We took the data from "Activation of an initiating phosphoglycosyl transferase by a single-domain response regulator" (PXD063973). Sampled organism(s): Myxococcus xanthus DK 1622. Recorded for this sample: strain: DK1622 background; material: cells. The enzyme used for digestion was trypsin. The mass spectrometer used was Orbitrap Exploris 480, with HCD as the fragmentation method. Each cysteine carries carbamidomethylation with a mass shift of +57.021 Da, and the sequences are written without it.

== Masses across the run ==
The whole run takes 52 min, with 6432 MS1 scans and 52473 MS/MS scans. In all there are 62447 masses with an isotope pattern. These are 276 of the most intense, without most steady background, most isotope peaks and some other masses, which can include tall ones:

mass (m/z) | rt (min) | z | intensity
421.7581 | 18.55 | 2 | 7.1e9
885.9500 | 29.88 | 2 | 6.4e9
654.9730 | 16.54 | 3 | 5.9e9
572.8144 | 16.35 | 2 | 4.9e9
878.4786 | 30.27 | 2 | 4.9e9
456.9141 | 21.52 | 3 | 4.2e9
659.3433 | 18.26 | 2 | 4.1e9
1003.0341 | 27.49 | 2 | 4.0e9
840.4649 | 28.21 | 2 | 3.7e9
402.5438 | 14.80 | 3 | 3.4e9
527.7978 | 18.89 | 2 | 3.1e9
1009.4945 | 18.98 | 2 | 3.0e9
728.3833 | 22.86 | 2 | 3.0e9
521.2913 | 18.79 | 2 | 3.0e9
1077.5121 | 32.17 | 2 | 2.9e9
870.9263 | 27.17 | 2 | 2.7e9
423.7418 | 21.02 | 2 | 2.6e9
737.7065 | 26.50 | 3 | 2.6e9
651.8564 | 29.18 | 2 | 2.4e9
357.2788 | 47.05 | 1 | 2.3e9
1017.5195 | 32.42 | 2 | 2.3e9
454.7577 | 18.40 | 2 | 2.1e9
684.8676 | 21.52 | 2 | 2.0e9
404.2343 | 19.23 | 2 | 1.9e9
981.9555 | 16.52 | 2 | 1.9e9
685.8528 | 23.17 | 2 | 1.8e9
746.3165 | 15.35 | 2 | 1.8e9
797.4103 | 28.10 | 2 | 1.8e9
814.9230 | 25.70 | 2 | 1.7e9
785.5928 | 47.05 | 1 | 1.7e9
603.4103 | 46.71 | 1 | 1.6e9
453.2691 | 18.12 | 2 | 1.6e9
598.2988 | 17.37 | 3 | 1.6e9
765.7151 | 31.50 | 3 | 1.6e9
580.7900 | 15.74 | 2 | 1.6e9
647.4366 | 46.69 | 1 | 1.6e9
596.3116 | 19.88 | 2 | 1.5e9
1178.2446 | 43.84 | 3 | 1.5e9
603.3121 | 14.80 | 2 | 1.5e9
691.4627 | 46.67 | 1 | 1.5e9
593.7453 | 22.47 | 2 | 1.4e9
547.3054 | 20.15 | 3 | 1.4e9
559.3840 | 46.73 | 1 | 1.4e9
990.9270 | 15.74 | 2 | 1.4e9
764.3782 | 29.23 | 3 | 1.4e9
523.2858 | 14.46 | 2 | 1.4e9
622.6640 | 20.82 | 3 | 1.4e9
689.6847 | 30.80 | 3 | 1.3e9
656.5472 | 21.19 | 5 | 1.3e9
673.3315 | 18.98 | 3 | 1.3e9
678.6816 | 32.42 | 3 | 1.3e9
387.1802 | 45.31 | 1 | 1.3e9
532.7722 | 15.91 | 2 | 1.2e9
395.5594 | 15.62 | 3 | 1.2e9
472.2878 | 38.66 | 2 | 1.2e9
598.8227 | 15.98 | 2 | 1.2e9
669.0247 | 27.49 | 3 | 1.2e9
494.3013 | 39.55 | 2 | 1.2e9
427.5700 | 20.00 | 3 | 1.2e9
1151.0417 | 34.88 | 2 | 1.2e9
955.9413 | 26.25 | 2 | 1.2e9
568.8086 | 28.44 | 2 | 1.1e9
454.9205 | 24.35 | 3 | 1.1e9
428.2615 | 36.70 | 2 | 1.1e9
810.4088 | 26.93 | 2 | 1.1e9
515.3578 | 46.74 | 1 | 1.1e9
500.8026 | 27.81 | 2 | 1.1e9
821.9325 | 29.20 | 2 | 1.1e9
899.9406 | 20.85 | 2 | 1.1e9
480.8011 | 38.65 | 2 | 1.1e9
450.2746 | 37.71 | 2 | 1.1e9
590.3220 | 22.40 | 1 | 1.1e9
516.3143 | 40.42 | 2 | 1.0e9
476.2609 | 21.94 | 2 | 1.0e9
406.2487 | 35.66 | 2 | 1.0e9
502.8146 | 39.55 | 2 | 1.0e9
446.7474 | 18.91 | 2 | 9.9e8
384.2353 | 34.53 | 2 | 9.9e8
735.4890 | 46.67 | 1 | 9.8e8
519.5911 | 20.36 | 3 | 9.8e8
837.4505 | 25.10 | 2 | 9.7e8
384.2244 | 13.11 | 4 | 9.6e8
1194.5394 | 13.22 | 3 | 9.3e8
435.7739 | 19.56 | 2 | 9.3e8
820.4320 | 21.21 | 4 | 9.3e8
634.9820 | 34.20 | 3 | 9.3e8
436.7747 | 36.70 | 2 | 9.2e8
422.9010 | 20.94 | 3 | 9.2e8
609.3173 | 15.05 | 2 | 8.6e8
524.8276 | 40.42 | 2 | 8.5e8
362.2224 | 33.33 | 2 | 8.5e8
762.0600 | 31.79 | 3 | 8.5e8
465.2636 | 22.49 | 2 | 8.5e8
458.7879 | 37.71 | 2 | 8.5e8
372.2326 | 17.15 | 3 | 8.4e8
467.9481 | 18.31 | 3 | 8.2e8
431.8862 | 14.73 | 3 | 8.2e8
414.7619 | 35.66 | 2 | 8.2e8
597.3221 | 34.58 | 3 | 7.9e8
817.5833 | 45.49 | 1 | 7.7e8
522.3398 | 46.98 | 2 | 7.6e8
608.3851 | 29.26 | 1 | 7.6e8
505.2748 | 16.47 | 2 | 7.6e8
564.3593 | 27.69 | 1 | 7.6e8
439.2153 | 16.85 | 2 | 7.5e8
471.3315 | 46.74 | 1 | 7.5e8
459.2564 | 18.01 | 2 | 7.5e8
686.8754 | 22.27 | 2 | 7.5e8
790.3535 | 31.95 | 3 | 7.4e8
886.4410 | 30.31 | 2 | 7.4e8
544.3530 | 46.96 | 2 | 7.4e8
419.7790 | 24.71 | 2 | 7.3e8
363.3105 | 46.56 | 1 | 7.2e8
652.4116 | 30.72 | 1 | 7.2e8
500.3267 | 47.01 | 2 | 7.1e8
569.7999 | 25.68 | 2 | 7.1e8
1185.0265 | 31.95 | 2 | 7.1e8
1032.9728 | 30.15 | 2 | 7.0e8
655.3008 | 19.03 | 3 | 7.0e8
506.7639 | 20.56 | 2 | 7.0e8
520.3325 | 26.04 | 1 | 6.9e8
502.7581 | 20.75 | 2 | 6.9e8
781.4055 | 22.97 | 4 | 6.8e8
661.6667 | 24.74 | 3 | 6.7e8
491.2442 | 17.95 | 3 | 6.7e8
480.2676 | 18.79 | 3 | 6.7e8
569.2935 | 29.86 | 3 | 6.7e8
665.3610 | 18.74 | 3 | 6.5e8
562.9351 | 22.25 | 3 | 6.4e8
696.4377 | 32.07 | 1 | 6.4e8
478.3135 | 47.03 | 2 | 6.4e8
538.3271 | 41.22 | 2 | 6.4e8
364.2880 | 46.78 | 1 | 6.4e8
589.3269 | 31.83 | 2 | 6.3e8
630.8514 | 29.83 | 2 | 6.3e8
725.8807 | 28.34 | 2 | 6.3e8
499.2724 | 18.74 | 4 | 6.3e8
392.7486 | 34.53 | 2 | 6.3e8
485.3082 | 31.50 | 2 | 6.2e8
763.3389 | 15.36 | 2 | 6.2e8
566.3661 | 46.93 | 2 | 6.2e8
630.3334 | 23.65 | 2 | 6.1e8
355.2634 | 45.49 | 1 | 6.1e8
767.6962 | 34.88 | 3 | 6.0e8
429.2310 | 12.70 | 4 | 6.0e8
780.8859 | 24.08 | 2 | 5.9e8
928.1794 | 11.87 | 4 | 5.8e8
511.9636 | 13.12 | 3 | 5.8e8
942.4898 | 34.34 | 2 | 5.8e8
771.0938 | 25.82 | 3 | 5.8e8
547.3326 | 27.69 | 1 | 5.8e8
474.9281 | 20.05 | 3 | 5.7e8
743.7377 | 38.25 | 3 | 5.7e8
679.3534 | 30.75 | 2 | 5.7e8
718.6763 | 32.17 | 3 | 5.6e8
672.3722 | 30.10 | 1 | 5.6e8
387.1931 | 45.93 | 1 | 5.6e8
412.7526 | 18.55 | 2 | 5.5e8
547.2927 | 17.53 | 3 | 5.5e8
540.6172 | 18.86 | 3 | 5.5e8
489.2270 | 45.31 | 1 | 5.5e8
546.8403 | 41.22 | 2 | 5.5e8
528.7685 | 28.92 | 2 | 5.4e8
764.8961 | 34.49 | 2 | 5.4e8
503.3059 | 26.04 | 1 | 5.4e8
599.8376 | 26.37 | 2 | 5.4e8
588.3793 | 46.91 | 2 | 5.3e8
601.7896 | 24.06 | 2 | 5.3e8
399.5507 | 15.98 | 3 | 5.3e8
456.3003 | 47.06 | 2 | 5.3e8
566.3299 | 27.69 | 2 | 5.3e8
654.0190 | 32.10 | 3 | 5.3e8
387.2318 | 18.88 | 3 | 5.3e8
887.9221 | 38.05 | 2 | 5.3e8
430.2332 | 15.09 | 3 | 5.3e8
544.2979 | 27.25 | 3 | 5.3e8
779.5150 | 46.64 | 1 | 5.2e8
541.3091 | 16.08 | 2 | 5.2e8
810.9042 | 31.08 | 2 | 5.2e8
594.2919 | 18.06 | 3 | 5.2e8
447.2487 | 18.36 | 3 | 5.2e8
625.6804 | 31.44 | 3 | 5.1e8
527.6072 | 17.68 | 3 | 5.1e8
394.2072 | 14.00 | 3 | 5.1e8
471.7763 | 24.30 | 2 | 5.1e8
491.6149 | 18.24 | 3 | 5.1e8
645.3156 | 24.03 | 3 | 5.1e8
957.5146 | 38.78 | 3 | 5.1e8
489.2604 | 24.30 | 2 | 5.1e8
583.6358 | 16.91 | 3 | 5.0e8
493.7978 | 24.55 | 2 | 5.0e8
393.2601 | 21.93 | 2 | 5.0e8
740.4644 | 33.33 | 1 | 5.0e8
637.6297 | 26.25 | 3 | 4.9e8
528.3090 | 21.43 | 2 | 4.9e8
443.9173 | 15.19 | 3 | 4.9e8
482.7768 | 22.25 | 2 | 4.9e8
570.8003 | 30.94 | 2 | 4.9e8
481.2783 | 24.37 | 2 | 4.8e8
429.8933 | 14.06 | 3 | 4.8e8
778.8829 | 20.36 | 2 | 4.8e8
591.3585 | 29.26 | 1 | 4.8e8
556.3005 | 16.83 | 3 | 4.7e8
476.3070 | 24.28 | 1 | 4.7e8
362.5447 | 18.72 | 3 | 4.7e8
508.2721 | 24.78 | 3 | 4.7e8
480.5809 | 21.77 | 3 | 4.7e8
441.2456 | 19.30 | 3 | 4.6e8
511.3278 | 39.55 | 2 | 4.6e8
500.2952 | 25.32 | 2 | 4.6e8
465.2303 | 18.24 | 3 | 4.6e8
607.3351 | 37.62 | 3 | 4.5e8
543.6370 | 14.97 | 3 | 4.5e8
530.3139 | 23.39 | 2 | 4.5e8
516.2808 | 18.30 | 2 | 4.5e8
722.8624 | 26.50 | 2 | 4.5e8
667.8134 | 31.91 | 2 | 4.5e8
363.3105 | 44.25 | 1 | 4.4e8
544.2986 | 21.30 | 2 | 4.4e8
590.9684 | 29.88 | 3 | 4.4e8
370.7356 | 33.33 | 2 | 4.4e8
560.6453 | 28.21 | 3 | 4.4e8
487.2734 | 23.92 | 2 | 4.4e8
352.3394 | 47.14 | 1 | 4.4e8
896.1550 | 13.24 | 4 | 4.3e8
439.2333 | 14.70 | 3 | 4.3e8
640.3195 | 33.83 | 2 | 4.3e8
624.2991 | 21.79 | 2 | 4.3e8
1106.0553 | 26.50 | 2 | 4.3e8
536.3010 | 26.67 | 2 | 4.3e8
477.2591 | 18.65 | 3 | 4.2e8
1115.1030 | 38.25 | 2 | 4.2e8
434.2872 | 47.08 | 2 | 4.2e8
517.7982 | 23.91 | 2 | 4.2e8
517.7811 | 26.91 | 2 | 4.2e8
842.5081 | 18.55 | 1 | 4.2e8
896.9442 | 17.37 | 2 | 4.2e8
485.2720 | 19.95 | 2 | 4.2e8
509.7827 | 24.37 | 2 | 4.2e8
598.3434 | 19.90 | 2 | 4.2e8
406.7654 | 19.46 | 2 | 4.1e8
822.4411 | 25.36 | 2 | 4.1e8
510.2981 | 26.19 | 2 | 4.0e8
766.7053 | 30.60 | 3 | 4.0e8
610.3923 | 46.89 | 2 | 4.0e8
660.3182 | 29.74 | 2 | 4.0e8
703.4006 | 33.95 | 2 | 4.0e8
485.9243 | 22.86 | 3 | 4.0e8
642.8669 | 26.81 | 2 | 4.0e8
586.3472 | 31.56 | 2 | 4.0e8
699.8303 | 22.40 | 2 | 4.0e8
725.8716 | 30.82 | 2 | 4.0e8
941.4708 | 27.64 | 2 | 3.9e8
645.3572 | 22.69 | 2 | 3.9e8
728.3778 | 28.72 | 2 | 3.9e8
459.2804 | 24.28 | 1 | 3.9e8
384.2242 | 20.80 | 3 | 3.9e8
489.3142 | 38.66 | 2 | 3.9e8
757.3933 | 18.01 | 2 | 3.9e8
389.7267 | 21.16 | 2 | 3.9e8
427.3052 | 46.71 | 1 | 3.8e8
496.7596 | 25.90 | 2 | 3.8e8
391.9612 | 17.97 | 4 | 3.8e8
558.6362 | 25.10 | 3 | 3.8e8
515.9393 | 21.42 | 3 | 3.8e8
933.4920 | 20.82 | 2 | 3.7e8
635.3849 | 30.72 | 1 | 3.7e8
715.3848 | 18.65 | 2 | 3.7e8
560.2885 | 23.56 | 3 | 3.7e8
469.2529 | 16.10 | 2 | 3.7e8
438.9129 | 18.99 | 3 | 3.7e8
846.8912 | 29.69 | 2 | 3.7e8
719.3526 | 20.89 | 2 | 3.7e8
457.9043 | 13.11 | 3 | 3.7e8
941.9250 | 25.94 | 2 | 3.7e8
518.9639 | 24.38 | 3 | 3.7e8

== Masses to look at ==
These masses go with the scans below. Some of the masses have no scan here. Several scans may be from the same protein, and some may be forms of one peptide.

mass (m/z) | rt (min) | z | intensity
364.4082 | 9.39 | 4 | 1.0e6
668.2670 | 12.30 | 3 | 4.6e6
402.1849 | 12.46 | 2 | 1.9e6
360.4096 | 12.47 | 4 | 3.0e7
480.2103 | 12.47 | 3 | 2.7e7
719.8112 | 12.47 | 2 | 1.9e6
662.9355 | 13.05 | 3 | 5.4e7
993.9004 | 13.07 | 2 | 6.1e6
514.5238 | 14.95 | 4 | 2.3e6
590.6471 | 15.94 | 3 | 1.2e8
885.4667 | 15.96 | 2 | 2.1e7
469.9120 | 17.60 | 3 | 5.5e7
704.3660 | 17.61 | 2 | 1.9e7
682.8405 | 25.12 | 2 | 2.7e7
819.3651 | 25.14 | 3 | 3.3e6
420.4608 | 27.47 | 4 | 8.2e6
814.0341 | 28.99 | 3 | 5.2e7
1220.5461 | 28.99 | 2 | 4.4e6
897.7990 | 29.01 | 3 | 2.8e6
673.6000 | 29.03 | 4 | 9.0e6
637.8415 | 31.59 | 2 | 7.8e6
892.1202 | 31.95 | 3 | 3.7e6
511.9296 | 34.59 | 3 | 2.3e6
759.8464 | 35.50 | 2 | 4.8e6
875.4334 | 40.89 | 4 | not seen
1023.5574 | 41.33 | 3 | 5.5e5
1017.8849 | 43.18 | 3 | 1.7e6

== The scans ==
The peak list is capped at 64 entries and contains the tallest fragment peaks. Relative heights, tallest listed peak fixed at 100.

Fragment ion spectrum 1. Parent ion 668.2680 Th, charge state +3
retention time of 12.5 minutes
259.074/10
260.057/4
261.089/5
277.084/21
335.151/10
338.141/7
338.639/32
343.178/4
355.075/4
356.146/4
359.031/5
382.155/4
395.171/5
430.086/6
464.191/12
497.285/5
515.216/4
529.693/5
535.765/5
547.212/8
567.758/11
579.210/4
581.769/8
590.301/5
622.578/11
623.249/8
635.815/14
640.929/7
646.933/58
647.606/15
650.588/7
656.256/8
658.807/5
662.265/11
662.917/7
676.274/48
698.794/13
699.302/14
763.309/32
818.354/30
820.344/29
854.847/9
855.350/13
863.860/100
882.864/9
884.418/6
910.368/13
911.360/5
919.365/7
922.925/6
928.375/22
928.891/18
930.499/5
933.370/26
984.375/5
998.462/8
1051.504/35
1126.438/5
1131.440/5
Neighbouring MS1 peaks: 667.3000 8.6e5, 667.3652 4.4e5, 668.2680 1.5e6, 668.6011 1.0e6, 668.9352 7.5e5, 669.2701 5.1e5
Annotation: 259.074 b2-18, 277.084 b2, 335.151 y2, 338.639 y5^2+, 382.155 y6^2+, 464.191 y3, 547.212 b9^2+, 579.210 y4, 646.933 prec-64^3+, 662.265 prec-18^3+, 676.274 y5, 698.794 y11^2+, 699.302 y11^2+ iso1, 763.309 y6, 820.344 y13^2+, 854.847 y14-18^2+, 855.350 y14-17^2+, 863.860 y14^2+, 910.368 y7, 919.365 y15-18^2+, 928.375 y15^2+, 1126.438 y9
Proposed peptides:
1) M[Oxidation]ESNENRTDFSPDECR (near certain)

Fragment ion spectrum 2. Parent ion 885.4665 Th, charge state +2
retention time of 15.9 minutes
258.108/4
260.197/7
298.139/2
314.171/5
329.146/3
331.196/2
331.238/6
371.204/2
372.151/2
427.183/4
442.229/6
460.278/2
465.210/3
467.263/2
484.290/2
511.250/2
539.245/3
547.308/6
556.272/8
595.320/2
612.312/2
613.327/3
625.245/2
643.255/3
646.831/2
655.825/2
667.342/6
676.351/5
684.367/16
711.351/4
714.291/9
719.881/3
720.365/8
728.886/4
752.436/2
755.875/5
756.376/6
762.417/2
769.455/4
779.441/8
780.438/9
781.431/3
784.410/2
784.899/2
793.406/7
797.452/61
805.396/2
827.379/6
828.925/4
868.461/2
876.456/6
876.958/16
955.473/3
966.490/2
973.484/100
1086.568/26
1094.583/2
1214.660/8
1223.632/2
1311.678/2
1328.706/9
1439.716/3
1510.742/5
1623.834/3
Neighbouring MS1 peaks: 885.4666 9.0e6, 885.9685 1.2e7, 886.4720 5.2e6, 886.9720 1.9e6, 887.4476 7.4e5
Annotation: 258.108 EQ internal, 260.197 y2, 298.139 PAE internal, 314.171 b3, 329.146 AEQ internal, 331.238 y3, 371.204 QNK internal, 372.151 EQN internal, 427.183 PAEE internal, 442.229 b4, 460.278 y4, 484.290 QNKI internal, 539.245 b5-17, 547.308 y5, 556.272 b5, 612.312 b11^2+, 643.255 PAEESE internal, 646.831 b12-18^2+, 667.342 b6-17, 676.351 y6, 684.367 b6, 711.351 b13-18^2+, 719.881 y13-18^2+, 728.886 y13^2+, 755.875 b14^2+, 756.376 b14^2+ iso1, 769.455 a7, 779.441 b7-18, 784.899 y14-17^2+, 793.406 y14^2+, 797.452 b7, 805.396 y7, 828.925 y15^2+, 876.456 prec-18^2+, 876.958 prec-17^2+, 955.473 y9-18, 973.484 y9, 1086.568 y10, 1094.583 b10, 1214.660 y11, 1223.632 b11, 1311.678 y12-17, 1328.706 y12, 1510.742 b14, 1623.834 b15
Proposed peptides:
1) LAEQNKIPAEESEAIK (near certain)

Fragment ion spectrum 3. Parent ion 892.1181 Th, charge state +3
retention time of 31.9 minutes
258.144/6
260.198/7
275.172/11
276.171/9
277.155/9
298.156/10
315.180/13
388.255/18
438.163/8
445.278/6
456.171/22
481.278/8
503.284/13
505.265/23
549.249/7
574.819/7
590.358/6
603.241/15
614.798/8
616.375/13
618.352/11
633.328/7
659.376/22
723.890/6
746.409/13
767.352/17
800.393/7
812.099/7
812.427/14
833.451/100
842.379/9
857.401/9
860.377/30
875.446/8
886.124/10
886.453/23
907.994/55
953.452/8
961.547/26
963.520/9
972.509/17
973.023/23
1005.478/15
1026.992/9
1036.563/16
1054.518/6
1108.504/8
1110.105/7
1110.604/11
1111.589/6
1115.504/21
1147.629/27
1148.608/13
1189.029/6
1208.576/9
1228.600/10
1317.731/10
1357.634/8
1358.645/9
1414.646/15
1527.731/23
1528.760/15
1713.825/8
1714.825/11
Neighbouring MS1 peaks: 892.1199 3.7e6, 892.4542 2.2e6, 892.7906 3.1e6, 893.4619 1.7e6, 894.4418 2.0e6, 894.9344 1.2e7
Annotation: 258.144 KE internal, 260.198 y2, 276.171 FK internal, 315.180 WK internal, 388.255 y4, 438.163 b4-18, 445.278 y5, 456.171 b4, 481.278 y9^2+, 549.249 b10-18^2+, 603.241 b5, 614.798 b11^2+, 659.376 y12^2+, 723.890 y13^2+, 812.099 y22^3+, 812.427 y22^3+ iso1, 833.451 y8, 842.379 b7-18, 857.401 b15^2+, 860.377 b7, 886.124 prec-18^3+, 886.453 prec-17^3+, 907.994 y17^2+, 961.547 y9, 963.520 y18-18^2+, 972.509 y18^2+, 1036.563 y19^2+, 1110.105 y20^2+, 1110.604 y20^2+ iso1, 1115.504 b10, 1147.629 y10, 1228.600 b11, 1317.731 y12, 1357.634 b12, 1358.645 b12 iso1, 1414.646 b13, 1527.731 b14, 1713.825 b15, 1714.825 b15 iso1
Proposed peptides:
1) [Gln->pyro-Glu]-QESQFKEPSALEGLWKPYQGGALK (near certain)

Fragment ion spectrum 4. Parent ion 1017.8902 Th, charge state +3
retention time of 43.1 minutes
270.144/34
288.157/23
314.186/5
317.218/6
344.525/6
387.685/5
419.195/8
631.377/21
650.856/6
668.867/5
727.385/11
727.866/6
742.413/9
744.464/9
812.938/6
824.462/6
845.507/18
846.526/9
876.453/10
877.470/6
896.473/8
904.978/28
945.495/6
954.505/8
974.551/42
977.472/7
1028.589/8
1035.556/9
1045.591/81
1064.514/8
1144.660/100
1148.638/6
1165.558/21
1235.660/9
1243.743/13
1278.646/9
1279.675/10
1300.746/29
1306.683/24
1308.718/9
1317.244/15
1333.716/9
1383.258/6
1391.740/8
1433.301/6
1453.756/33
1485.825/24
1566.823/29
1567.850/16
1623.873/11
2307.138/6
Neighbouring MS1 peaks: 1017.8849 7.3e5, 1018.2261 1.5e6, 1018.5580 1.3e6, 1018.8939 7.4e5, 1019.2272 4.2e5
Annotation: 270.144 b3-18, 288.157 b3, 317.218 y3, 419.195 b4, 631.377 y6, 727.385 b14^2+, 742.413 b7, 744.464 y7, 845.507 y8, 876.453 b17^2+, 896.473 b18-17^2+, 904.978 b18^2+, 945.495 b19-18^2+, 954.505 b19^2+, 974.551 y9, 1045.591 y10, 1144.660 y11, 1235.660 b12, 1243.743 y12, 1300.746 y13, 1306.683 b13, 1308.718 y26-17^2+, 1317.244 y26^2+, 1453.756 b14, 1485.825 y15, 1566.823 b15, 1623.873 b16
Proposed peptides:
1) TSVMPLLIHGDAAFIGQGVVAETLNLSGLK (near certain)

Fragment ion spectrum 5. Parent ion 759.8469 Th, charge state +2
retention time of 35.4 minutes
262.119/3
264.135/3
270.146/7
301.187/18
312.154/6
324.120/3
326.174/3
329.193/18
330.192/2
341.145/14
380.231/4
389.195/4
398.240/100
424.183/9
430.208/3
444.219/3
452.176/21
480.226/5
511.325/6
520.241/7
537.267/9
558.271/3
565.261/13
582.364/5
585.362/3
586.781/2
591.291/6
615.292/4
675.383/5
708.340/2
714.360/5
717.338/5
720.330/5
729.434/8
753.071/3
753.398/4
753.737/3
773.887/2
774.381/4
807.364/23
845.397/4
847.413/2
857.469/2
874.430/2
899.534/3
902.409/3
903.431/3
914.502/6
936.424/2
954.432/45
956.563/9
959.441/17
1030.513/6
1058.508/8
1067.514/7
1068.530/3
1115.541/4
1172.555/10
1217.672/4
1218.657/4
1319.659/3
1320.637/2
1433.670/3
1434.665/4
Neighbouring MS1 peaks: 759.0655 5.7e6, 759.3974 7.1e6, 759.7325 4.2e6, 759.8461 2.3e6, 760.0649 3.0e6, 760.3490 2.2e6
Annotation: 324.120 b3, 329.193 y3, 341.145 PDQ internal, 424.183 a4, 444.219 y4, 452.176 b4, 537.267 a5, 565.261 b5, 591.291 y5, 720.330 y6, 807.364 y7, 936.424 y8-18, 954.432 y8, 1067.514 y9
Proposed peptides:
1) [Gln->pyro-Glu]-QPDQIFSEFDGPR (near certain)
Probably mixed in: TMRPEVMGGVGGFGGLFALPPGK (3+, m/z 759.06): 301.187 y3, 389.195 b3, 398.240 y4, 511.325 y5, 582.364 y6, 615.292 b5, 714.360 b6, 845.397 b7, 899.534 y9, 959.441 b9, 1058.508 b10, 1172.555 b12, 1217.672 y13, 1433.670 b15

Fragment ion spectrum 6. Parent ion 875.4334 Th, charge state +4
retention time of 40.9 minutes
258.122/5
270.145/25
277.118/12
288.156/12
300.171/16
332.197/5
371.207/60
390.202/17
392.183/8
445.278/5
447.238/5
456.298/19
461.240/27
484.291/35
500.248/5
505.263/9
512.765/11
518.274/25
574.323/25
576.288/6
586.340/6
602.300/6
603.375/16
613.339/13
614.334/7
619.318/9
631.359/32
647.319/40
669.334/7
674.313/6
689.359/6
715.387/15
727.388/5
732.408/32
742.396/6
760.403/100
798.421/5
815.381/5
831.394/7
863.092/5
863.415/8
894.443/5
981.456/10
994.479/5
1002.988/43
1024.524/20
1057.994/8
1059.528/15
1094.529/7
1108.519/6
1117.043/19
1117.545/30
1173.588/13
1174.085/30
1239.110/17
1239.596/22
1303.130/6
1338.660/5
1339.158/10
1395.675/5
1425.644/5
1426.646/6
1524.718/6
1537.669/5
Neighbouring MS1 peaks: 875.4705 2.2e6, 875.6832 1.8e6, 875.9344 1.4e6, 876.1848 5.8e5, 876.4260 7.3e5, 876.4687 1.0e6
Annotation: 270.145 b3-18, 288.156 b3, 512.765 y9^2+, 727.388 y6, 798.421 y7, 831.394 y15^2+, 894.443 b9, 994.479 y18-17^2+, 1002.988 y18^2+, 1024.524 y9, 1059.528 y19^2+, 1094.529 b30^3+, 1108.519 y20-17^2+, 1117.043 y20^2+, 1117.545 y20^2+ iso1, 1173.588 y21^2+, 1174.085 y21^2+ iso1, 1239.110 y22^2+, 1303.130 y23^2+, 1338.660 y24^2+, 1339.158 y24^2+ iso1, 1425.644 y13, 1426.646 y13 iso1, 1524.718 y14
Proposed peptides:
1) SSLYSTAIAQMLDIPVFHVNGDDPEACVHIAK (very likely)

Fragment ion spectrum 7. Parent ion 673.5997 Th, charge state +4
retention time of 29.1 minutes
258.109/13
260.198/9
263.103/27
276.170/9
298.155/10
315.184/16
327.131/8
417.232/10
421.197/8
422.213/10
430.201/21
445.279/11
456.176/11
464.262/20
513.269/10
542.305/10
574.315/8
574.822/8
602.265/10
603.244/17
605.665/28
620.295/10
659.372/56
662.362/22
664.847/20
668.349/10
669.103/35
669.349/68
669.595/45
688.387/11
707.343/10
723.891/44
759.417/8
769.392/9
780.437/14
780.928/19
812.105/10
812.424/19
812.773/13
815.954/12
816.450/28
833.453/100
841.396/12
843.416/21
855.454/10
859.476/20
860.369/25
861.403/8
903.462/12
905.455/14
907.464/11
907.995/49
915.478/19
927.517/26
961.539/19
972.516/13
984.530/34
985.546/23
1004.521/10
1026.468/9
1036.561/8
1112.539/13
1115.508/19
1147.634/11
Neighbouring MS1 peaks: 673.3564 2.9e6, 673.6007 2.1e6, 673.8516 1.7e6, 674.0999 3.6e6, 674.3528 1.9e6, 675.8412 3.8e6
Against scan 3, the neutral mass is about 17.04 Da heavier. The peaks in common include scan 3's y9, y10, y12^2+, y13^2+, y17^2+, y18^2+, y19^2+ and y22^3+.
Annotation: 258.109 b2, 260.198 y2, 276.170 FK internal, 315.184 WK internal, 327.131 b3-18, 417.232 y8^2+, 430.201 b7-18^2+, 445.279 y5, 456.176 b4-17, 574.315 y10^2+, 574.822 y10^2+ iso1, 602.265 b5-18, 603.244 b5-17, 605.665 y17^3+, 659.372 y12^2+, 669.103 prec-18^4+, 669.349 prec-17^4+, 669.595 prec-17^4+ iso1, 707.343 b13-18^2+, 723.891 y13^2+, 780.437 y14^2+, 812.105 y22^3+, 815.954 y15^2+, 833.453 y8, 859.476 y16^2+, 860.369 b7-17, 907.995 y17^2+, 961.539 y9, 972.516 y18^2+, 1036.561 y19^2+, 1115.508 b10-17, 1147.634 y10
Proposed peptides:
1) QESQFKEPSALEGLWKPYQGGALK (near certain)

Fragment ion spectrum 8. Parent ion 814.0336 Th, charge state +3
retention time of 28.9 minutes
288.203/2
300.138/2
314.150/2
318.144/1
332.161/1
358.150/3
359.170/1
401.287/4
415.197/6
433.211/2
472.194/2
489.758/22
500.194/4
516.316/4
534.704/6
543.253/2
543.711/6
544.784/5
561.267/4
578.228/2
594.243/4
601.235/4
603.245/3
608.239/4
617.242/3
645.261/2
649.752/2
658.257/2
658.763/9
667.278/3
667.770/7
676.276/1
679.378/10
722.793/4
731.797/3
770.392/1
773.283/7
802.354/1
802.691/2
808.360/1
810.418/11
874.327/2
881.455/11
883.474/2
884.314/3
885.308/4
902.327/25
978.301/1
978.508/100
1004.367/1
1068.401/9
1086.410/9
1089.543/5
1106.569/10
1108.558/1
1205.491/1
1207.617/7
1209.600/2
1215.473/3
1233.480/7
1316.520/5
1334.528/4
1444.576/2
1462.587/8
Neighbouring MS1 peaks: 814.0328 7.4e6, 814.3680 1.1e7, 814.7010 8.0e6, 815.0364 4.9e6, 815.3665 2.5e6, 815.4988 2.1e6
Annotation: 288.203 y2, 300.138 PAM internal, 314.150 PSF-18 internal, 332.161 PSF internal, 358.150 b3, 401.287 y3, 433.211 PSFT internal, 472.194 b4, 489.758 y8^2+, 500.194 b9^2+, 516.316 y4, 534.704 b10-18^2+, 543.711 b10^2+, 544.784 y9-18^2+, 561.267 PSFTQ internal, 578.228 PAMYD internal, 601.235 b5, 608.239 b11-18^2+, 617.242 b11^2+, 658.257 b6, 658.763 b12-18^2+, 667.770 b12^2+, 679.378 y5, 722.793 b13-18^2+, 731.797 b13^2+, 773.283 b7, 808.360 prec-17^3+, 810.418 y6, 874.327 a8, 881.455 y7, 884.314 b8-18, 885.308 b8-17, 902.327 b8, 978.508 y8, 1068.401 b10-18, 1086.410 b10, 1089.543 y9-17, 1106.569 y9, 1205.491 a11, 1207.617 y10, 1215.473 b11-18, 1233.480 b11, 1316.520 b12-18, 1334.528 b12, 1444.576 b13-18, 1462.587 b13
Proposed peptides:
1) YGHNEGDEPSFTQPAMYDIIR (near certain)

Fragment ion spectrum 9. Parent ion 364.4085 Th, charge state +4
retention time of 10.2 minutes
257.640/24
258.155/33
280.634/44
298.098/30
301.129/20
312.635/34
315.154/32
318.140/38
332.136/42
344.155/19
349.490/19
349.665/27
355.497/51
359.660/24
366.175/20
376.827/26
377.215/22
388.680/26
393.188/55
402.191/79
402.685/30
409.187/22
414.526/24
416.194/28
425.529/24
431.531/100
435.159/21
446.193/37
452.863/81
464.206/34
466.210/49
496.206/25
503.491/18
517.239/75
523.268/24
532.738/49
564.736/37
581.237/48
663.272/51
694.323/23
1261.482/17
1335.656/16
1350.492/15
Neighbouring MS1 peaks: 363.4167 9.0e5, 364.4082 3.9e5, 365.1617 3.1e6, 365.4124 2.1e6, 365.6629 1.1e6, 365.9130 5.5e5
Annotation: 257.640 y4^2+, 258.155 y2-18, 301.129 b2, 315.154 y5^2+, 349.665 y6-18^2+, 377.215 y3, 402.191 y7^2+
Proposed peptides:
1) YHM[Oxidation]GFSSDHTTR (very likely)
Probably mixed in: TDLHCHLDGSM[Oxidation]R (4+, m/z 365.16): 409.187 y3, 466.210 y4, 581.237 y5, 694.323 y6

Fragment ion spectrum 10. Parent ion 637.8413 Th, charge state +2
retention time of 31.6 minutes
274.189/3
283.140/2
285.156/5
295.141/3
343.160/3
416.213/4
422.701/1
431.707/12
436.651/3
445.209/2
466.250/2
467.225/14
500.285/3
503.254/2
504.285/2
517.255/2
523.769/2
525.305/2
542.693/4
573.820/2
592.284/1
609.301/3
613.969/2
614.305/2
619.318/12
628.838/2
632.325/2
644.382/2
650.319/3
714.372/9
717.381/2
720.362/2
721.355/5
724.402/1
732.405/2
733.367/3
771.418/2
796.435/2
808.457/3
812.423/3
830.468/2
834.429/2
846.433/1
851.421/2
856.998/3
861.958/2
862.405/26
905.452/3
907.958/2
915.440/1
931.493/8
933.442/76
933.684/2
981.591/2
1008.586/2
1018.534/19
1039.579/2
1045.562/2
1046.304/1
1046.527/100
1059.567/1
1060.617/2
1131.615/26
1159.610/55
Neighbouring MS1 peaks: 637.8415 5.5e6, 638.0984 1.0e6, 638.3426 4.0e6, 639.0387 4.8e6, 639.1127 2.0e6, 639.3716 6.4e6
Annotation: 343.160 LDGG internal, 422.701 b8-18^2+, 431.707 b8^2+, 467.225 b9^2+, 523.769 b10^2+, 619.318 b5, 628.838 prec-18^2+, 733.367 b7, 862.405 b8, 905.452 a9, 915.440 b9-18, 933.442 b9, 1018.534 a10, 1046.527 b10, 1131.615 a11, 1159.610 b11
Proposed peptides:
1) RFSLDGGEALIP (near certain)

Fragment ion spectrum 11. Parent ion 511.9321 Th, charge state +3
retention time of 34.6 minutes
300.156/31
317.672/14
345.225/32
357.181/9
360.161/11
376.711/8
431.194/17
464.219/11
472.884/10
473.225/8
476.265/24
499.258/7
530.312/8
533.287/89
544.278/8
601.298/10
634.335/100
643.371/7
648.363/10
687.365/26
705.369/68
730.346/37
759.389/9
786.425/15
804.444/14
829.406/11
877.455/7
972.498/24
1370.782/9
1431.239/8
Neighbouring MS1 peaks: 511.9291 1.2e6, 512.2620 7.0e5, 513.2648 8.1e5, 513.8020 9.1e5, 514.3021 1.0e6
Annotation: 300.156 LDA internal, 317.672 y6^2+, 345.225 y3, 360.161 b3, 431.194 b4, 476.265 y4, 533.287 y5, 544.278 b5, 601.298 b6, 634.335 y6, 687.365 y7-18, 705.369 y7, 730.346 b7, 786.425 y8-18, 804.444 y8, 829.406 b8, 972.498 y10-18
Proposed peptides:
1) MLDALGEVATGMGLR (near certain)

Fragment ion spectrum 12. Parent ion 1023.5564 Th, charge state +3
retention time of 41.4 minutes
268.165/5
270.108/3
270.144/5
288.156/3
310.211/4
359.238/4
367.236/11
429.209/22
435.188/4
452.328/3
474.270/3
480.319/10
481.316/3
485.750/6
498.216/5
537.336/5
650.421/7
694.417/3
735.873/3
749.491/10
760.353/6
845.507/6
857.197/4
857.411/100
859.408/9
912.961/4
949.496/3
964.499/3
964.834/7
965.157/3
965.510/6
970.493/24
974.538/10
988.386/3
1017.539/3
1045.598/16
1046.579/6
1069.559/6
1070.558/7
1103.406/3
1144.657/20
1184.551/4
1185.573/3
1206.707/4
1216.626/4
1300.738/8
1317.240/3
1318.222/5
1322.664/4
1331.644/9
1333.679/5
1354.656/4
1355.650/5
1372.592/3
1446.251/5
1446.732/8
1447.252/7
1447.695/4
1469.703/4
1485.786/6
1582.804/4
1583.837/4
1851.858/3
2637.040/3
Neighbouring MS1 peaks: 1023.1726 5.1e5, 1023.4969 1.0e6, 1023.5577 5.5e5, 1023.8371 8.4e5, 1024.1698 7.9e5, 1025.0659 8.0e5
Annotation: 270.144 b3-18, 288.156 b3, 435.188 b4, 845.507 y8, 912.961 b18^2+, 974.538 y9, 1017.539 prec-17^3+, 1045.598 y10, 1144.657 y11, 1300.738 y13, 1317.240 y26^2+, 1322.664 b13, 1582.804 b15
Proposed peptides:
1) TSVM[Oxidation]PLLIHGDAAFIGQGVVAETLNLSGLK selected as M+1 (very likely)

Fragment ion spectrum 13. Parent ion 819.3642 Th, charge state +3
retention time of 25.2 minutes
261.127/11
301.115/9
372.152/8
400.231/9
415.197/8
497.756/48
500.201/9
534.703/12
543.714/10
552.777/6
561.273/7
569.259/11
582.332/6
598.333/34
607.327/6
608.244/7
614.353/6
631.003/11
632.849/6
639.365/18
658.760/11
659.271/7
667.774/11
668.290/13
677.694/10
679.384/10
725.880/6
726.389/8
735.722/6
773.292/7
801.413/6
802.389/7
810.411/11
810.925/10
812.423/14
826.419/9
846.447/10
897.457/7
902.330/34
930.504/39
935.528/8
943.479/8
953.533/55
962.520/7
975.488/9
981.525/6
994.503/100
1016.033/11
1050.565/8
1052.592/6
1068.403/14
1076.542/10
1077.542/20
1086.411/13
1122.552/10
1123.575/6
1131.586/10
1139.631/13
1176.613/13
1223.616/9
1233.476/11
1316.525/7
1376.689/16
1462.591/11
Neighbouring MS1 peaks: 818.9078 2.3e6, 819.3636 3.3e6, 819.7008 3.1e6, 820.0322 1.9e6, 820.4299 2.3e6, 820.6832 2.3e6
Against scan 8, this peptide measures about 15.99 Da heavier. Shared peaks include that scan's b8, b9^2+, b10, b10^2+, b11, b12^2+, b13 and y5. Moved by the same mass, divided by the ion's charge: that scan's y6 to 826.419, y7 to 897.457, y8 to 994.503, y8^2+ to 497.756, y9 to 1122.552.
Annotation: 301.115 NEG internal, 497.756 y8^2+, 500.201 b9^2+, 534.703 b10-18^2+, 543.714 b10^2+, 552.777 y9-18^2+, 561.273 PSFTQ internal, 608.244 b11-18^2+, 658.760 b12-18^2+, 659.271 b12-17^2+, 667.774 b12^2+, 679.384 y5, 773.292 b7, 826.419 y6, 897.457 y7, 902.330 b8, 930.504 y8-64, 994.503 y8, 1068.403 b10-18, 1086.411 b10, 1122.552 y9, 1223.616 y10, 1233.476 b11, 1316.525 b12-18, 1462.591 b13
Proposed peptides:
1) YGHNEGDEPSFTQPAM[Oxidation]YDIIR (near certain)

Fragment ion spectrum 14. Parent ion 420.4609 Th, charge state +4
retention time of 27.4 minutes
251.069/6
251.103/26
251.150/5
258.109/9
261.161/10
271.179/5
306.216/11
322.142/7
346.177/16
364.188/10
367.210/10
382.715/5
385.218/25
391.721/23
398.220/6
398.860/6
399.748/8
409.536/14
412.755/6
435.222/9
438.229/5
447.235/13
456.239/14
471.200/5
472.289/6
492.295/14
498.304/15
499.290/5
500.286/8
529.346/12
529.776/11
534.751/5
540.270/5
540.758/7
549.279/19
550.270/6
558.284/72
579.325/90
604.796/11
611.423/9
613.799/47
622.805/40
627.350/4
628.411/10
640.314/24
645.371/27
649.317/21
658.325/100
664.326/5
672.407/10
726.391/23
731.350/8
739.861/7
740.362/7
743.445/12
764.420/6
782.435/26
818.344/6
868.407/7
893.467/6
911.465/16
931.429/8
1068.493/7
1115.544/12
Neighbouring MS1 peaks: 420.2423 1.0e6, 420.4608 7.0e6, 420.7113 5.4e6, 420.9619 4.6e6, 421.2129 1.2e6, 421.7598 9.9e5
Annotation: 251.103 SY internal, 251.150 LH internal, 258.109 AEG internal, 261.161 FL internal, 346.177 b3-18, 364.188 b3, 367.210 y3-18, 382.715 y6-18^2+, 385.218 y3, 391.721 y6^2+, 398.220 HFL internal, 435.222 b4, 447.235 y7-18^2+, 456.239 y7^2+, 471.200 GFEH internal, 498.304 y4, 529.776 y8^2+, 549.279 y9-18^2+, 558.284 y9^2+, 613.799 y10-18^2+, 622.805 y10^2+, 645.371 y5, 649.317 y11-18^2+, 658.325 y11^2+, 731.350 y12-17^2+, 739.861 y12^2+, 740.362 y12^2+ iso1, 764.420 y6-18, 782.435 y6, 893.467 y7-18, 911.465 y7
Proposed peptides:
1) LSYAEGFEHFLHTK (near certain)

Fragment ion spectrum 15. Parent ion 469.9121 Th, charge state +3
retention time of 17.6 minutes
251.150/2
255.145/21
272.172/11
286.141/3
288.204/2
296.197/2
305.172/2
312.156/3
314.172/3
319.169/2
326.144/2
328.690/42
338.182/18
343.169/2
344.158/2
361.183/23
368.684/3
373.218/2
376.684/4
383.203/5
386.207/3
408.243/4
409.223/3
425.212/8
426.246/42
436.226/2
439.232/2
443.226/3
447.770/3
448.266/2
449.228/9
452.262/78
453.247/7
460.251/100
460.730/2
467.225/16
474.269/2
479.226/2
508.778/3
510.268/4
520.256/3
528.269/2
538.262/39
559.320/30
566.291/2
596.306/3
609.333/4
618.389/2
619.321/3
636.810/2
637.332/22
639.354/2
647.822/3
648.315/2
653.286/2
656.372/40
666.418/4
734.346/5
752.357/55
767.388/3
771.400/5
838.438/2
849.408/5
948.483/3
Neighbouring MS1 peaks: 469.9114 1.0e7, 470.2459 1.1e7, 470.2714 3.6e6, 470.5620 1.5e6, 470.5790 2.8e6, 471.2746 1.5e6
Annotation: 251.150 HL internal, 286.141 AVD internal, 296.197 PVV internal, 312.156 VDP internal, 314.172 LEA internal, 319.169 b6^2+, 328.690 y6^2+, 338.182 b3, 343.169 y3-18, 344.158 y3-17, 361.183 y3, 376.684 b7^2+, 386.207 y7^2+, 425.212 b8^2+, 439.232 a4, 443.226 y4-17, 460.251 y4, 467.225 b4, 510.268 a5, 520.256 b5-18, 538.262 b5, 559.320 y5, 609.333 a6, 619.321 b6-18, 637.332 b6, 656.372 y6, 734.346 b7-18, 752.357 b7, 771.400 y7, 849.408 b8, 948.483 b9
Proposed peptides:
1) SHLEAVDPVVEGR (near certain)

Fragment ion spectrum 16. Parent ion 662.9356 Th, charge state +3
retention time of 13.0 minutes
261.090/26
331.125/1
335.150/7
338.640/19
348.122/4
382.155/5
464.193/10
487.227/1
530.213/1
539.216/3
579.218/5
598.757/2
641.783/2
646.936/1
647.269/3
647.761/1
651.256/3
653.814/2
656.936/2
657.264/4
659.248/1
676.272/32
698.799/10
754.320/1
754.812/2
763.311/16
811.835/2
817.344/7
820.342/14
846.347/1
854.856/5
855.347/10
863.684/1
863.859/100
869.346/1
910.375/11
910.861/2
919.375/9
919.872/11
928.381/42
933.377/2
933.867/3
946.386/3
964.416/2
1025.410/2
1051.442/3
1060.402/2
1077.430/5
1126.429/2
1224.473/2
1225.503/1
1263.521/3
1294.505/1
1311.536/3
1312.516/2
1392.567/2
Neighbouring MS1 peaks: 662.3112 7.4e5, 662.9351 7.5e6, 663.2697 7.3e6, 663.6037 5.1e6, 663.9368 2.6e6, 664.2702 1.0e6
Against scan 1, this peptide measures about 16.00 Da lighter. Recurring here: that scan's y5^2+, y6, y6^2+, y7, y11^2+, y13^2+, y14^2+ and y15^2+. Moved by the same mass, divided by the ion's charge: scan 1's b2 to 261.090, b9^2+ to 539.216.
Annotation: 261.090 b2, 331.125 ESN internal, 335.150 y2, 338.640 y5^2+, 348.122 b3, 382.155 y6^2+, 464.193 y3, 487.227 NRTD internal, 530.213 b9-18^2+, 539.216 b9^2+, 579.218 y4, 641.783 y10^2+, 647.269 b11-18^2+, 647.761 b11-17^2+, 656.936 prec-18^3+, 657.264 prec-17^3+, 659.248 y5-17, 676.272 y5, 698.799 y11^2+, 754.320 y12-18^2+, 754.812 y12-17^2+, 763.311 y6, 811.835 y13-17^2+, 820.342 y13^2+, 854.856 y14-18^2+, 855.347 y14-17^2+, 863.859 y14^2+, 910.375 y7, 919.375 y15-18^2+, 919.872 y15-17^2+, 928.381 y15^2+, 1025.410 y8, 1060.402 b9-17, 1077.430 b9, 1294.505 b11-17, 1311.536 b11
Proposed peptides:
1) MESNENRTDFSPDECR (near certain)

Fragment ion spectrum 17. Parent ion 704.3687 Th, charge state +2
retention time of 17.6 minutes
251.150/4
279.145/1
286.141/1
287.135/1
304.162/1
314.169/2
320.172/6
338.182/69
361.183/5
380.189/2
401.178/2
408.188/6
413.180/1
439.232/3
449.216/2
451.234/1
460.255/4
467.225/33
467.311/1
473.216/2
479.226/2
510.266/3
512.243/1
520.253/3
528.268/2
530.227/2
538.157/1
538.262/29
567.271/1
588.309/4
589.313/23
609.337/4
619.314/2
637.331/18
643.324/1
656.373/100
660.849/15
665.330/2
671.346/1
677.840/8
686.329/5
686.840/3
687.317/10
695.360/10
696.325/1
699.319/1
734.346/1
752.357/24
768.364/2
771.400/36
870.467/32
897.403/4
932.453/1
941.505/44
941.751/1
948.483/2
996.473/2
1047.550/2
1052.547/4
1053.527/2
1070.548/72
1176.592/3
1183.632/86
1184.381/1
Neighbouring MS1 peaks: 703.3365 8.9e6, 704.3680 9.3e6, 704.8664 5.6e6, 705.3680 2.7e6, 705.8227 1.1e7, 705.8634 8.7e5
The same neutral mass as scan 15, in a different charge state and at about the same time. Shared peaks include that scan's b5, b6, b7, b9, y3, y4, y6 and y7.
Annotation: 251.150 HL internal, 286.141 AVD internal, 314.169 LEA internal, 320.172 b3-18, 338.182 b3, 361.183 y3, 439.232 a4, 449.216 b4-18, 451.234 HLEA internal, 460.255 y4, 467.225 b4, 510.266 a5, 520.253 b5-18, 538.262 b5, 609.337 a6, 619.314 b6-18, 637.331 b6, 656.373 y6, 660.849 y12^2+, 695.360 prec-18^2+, 734.346 b7-18, 752.357 b7, 771.400 y7, 870.467 y8, 941.505 y9, 948.483 b9, 1047.550 b10, 1053.527 y10-17, 1070.548 y10, 1176.592 b11, 1183.632 y11
Proposed peptides:
1) SHLEAVDPVVEGR (near certain)

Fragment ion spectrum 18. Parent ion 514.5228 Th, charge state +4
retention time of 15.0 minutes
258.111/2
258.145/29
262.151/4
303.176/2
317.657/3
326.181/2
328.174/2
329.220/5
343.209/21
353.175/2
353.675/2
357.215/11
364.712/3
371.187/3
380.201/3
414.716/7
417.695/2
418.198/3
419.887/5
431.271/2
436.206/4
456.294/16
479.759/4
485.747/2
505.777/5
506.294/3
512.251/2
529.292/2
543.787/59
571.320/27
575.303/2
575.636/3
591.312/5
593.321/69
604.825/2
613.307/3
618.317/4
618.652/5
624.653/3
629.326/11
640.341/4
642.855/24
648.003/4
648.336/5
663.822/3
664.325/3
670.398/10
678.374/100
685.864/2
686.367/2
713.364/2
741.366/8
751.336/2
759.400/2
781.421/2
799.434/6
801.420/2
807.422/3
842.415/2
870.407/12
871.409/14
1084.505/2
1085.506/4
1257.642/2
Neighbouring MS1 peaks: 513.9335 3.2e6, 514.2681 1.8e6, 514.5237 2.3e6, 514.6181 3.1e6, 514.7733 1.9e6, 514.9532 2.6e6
Annotation: 303.176 y2, 419.887 y11^3+, 431.271 y3, 629.326 y11^2+, 648.003 y17^3+, 648.336 y17^3+ iso1, 685.864 y12^2+, 686.367 y12^2+ iso1, 781.421 b7-17, 807.422 y14^2+, 1257.642 y11
Proposed peptides:
1) LAEQN[Deamidated]KIPAEESEAIKQR (toss-up)

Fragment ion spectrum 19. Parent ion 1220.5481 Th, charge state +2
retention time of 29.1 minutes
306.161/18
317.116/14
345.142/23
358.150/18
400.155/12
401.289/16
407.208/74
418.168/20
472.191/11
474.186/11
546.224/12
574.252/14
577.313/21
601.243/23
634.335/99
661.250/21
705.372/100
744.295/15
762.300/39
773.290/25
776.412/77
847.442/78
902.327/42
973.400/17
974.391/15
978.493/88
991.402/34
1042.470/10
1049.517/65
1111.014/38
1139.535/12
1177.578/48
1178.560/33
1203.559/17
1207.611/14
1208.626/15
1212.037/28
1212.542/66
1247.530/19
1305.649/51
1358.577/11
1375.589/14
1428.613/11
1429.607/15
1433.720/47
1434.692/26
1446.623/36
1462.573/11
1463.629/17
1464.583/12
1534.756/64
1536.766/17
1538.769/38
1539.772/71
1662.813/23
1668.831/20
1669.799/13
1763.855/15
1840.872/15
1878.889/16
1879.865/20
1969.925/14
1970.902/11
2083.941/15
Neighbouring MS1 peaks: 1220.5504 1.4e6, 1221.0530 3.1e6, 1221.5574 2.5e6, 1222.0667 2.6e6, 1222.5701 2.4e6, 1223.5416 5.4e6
Same neutral mass as scan 8, at another charge and at about the same time. Recurring here: that scan's b4, b5, b7, b8, b13, y3, y8 and y10.
Annotation: 358.150 b3, 401.289 y3, 472.191 b4, 601.243 b5, 773.290 b7, 902.327 b8, 978.493 y8, 1207.611 y10, 1212.037 prec-17^2+, 1212.542 prec-17^2+ iso1, 1462.573 b13, 1538.769 y13
Proposed peptides:
1) YGHNEGDEPSFTQPAMYDIIR (very likely)

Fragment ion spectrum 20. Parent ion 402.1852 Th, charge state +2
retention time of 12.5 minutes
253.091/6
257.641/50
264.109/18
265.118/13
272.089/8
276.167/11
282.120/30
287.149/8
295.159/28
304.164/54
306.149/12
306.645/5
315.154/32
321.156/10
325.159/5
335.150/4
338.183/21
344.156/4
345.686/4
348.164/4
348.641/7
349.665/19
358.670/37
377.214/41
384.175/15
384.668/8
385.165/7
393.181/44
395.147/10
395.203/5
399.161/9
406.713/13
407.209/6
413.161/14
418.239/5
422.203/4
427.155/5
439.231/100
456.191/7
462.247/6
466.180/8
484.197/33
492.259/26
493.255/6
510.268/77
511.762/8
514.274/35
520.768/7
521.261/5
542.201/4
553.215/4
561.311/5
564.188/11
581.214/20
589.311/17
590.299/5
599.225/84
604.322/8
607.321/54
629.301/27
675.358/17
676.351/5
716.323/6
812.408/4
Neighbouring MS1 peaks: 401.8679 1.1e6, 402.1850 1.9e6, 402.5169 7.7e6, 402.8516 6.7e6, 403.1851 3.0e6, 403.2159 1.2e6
Compared with scan 9, this peptide measures about 651.25 Da lighter. Recurring here: that scan's y3, y4^2+ and y5^2+.
Annotation: 257.641 y4^2+, 272.089 b3-18, 276.167 y2, 306.149 y5-18^2+, 315.154 y5^2+, 349.665 y6-18^2+, 358.670 y6^2+, 377.214 y3, 393.181 prec-18^2+, 399.161 a4, 427.155 b4, 514.274 y4, 629.301 y5
Proposed peptides:
1) SSDHTTR (near certain)

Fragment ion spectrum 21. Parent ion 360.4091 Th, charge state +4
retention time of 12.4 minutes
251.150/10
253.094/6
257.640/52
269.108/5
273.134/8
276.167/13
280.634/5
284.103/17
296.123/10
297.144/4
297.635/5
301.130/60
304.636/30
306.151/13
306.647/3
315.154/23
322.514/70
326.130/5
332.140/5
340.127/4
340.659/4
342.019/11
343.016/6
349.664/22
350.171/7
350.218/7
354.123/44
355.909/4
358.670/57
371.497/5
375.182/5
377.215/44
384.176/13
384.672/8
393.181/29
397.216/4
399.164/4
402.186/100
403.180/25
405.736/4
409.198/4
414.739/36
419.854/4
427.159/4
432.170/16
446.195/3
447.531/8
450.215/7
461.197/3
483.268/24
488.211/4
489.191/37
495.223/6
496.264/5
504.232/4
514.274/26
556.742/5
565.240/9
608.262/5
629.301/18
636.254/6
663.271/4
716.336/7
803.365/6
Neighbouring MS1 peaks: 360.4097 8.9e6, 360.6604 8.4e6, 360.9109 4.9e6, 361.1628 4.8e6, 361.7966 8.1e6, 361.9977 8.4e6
Against scan 9, this peptide measures about 16.00 Da lighter. Recurring here: scan 9's b2, y3, y4^2+, y5^2+ and y7^2+.
Annotation: 253.094 DH internal, 257.640 y4^2+, 269.108 HM internal, 273.134 a2, 276.167 y2, 301.130 b2, 306.151 y5-18^2+, 315.154 y5^2+, 326.130 HMG internal, 340.127 SDH internal, 349.664 y6-18^2+, 355.909 prec-18^4+, 358.670 y6^2+, 377.215 y3, 393.181 y7-18^2+, 402.186 y7^2+, 427.159 SSDH internal, 432.170 b3, 461.197 a4, 489.191 b4, 495.223 y9-18^2+, 496.264 y4-18, 504.232 y9^2+, 514.274 y4, 629.301 y5, 716.336 y6, 803.365 y7
Proposed peptides:
1) YHMGFSSDHTTR (near certain)

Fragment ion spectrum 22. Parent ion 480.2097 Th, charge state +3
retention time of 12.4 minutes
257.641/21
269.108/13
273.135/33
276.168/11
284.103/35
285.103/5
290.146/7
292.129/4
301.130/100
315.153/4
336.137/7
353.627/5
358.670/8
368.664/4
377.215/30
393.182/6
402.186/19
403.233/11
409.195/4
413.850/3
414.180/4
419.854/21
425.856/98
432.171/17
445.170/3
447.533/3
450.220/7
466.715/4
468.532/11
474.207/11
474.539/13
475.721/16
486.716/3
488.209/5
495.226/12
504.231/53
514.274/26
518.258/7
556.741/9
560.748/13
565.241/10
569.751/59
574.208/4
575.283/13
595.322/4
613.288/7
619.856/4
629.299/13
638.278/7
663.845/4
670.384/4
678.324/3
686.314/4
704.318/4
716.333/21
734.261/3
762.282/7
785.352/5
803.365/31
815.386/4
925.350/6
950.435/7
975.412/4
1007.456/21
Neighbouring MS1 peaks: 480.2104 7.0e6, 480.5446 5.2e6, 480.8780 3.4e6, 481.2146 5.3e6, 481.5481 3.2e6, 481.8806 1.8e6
Same neutral mass as scan 21, at another charge and at about the same time. The peaks in common include that scan's y4^2+, y5, y5^2+, y6, y6^2+, y7, y7^2+ and y9^2+.
Annotation: 257.641 y4^2+, 269.108 HM internal, 273.135 a2, 276.168 y2, 292.129 GFS internal, 301.130 b2, 315.153 y5^2+, 336.137 MGF internal, 358.670 y6^2+, 377.215 y3, 393.182 y7-18^2+, 402.186 y7^2+, 425.856 y11^3+, 432.171 b3, 466.715 y8-18^2+, 474.207 prec-18^3+, 474.539 prec-17^3+, 475.721 y8^2+, 495.226 y9-18^2+, 504.231 y9^2+, 514.274 y4, 560.748 y10-18^2+, 569.751 y10^2+, 629.299 y5, 638.278 y11^2+, 716.333 y6, 785.352 y7-18, 803.365 y7, 925.350 b8, 950.435 y8, 1007.456 y9
Proposed peptides:
1) YHMGFSSDHTTR (near certain)
Probably mixed in: CFHECEGDLDR (3+, m/z 479.86): 290.146 y2, 403.233 y3, 518.258 y4, 574.208 b4, 575.283 y5, 704.318 y6

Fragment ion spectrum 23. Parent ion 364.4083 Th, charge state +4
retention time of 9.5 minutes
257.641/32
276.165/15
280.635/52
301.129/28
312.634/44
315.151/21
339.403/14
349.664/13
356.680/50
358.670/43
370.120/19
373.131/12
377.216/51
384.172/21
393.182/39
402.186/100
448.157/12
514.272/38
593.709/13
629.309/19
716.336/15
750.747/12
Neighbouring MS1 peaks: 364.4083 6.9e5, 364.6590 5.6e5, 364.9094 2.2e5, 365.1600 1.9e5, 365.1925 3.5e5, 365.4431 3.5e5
The same precursor as scan 9. The peaks in common include scan 9's b2, y3, y4^2+, y5^2+ and y7^2+.
Annotation: 257.641 y4^2+, 276.165 y2, 301.129 b2, 315.151 y5^2+, 349.664 y6-18^2+, 358.670 y6^2+, 377.216 y3, 393.182 y7-18^2+, 402.186 y7^2+, 448.157 b3, 514.272 y4, 629.309 y5, 716.336 y6
Proposed peptides:
1) YHM[Oxidation]GFSSDHTTR (near certain)

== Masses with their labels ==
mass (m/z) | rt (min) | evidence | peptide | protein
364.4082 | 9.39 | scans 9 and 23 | YHM[Oxidation]GFSSDHTTR | sucA
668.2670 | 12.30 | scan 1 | M[Oxidation]ESNENRTDFSPDECR | sucA
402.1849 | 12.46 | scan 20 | SSDHTTR | sucA
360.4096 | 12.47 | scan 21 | YHMGFSSDHTTR | sucA
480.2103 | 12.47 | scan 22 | YHMGFSSDHTTR | sucA
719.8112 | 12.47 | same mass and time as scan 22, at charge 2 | YHMGFSSDHTTR | sucA
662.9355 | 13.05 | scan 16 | MESNENRTDFSPDECR | sucA
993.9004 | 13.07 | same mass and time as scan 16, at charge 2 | MESNENRTDFSPDECR | sucA
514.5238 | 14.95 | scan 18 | LAEQN[Deamidated]KIPAEESEAIKQR (only a guess) | sucA, if the peptide is right
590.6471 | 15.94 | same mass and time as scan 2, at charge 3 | LAEQNKIPAEESEAIK | sucA
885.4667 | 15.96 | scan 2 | LAEQNKIPAEESEAIK | sucA
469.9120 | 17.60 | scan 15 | SHLEAVDPVVEGR | sucA
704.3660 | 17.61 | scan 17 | SHLEAVDPVVEGR | sucA
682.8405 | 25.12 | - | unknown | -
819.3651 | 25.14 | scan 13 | YGHNEGDEPSFTQPAM[Oxidation]YDIIR | sucA
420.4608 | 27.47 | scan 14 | LSYAEGFEHFLHTK | sucA
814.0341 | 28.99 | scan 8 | YGHNEGDEPSFTQPAMYDIIR | sucA
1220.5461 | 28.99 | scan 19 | YGHNEGDEPSFTQPAMYDIIR | sucA
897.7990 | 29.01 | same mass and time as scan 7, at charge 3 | QESQFKEPSALEGLWKPYQGGALK | sucA
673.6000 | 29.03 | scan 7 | QESQFKEPSALEGLWKPYQGGALK | sucA
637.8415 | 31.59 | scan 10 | RFSLDGGEALIP | sucA
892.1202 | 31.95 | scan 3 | [Gln->pyro-Glu]-QESQFKEPSALEGLWKPYQGGALK | sucA
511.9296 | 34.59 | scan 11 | MLDALGEVATGMGLR | sucA
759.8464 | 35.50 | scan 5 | [Gln->pyro-Glu]-QPDQIFSEFDGPR | sucA
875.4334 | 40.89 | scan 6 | SSLYSTAIAQMLDIPVFHVNGDDPEACVHIAK | sucA
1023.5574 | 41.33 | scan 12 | TSVM[Oxidation]PLLIHGDAAFIGQGVVAETLNLSGLK selected as M+1 | sucA
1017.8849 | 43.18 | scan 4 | TSVMPLLIHGDAAFIGQGVVAETLNLSGLK | sucA

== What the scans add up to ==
- Scans 1, 2, 3, 4, 5, 6, 7, 8, 9, 10, 11, 12, 13, 14, 15, 16, 17, 19, 20, 21, 22 and 23: 13 peptides of oxoglutarate dehydrogenase (succinyl-transferring) (sucA, Q1CZK3). These scans cover residues 200-215, 221-234, 240-266, 288-300, 313-324, 338-350, 364-393, 420-451, 474-494, 507-522 and 538-561 of its 963 residues. Scan 18 may belong here too.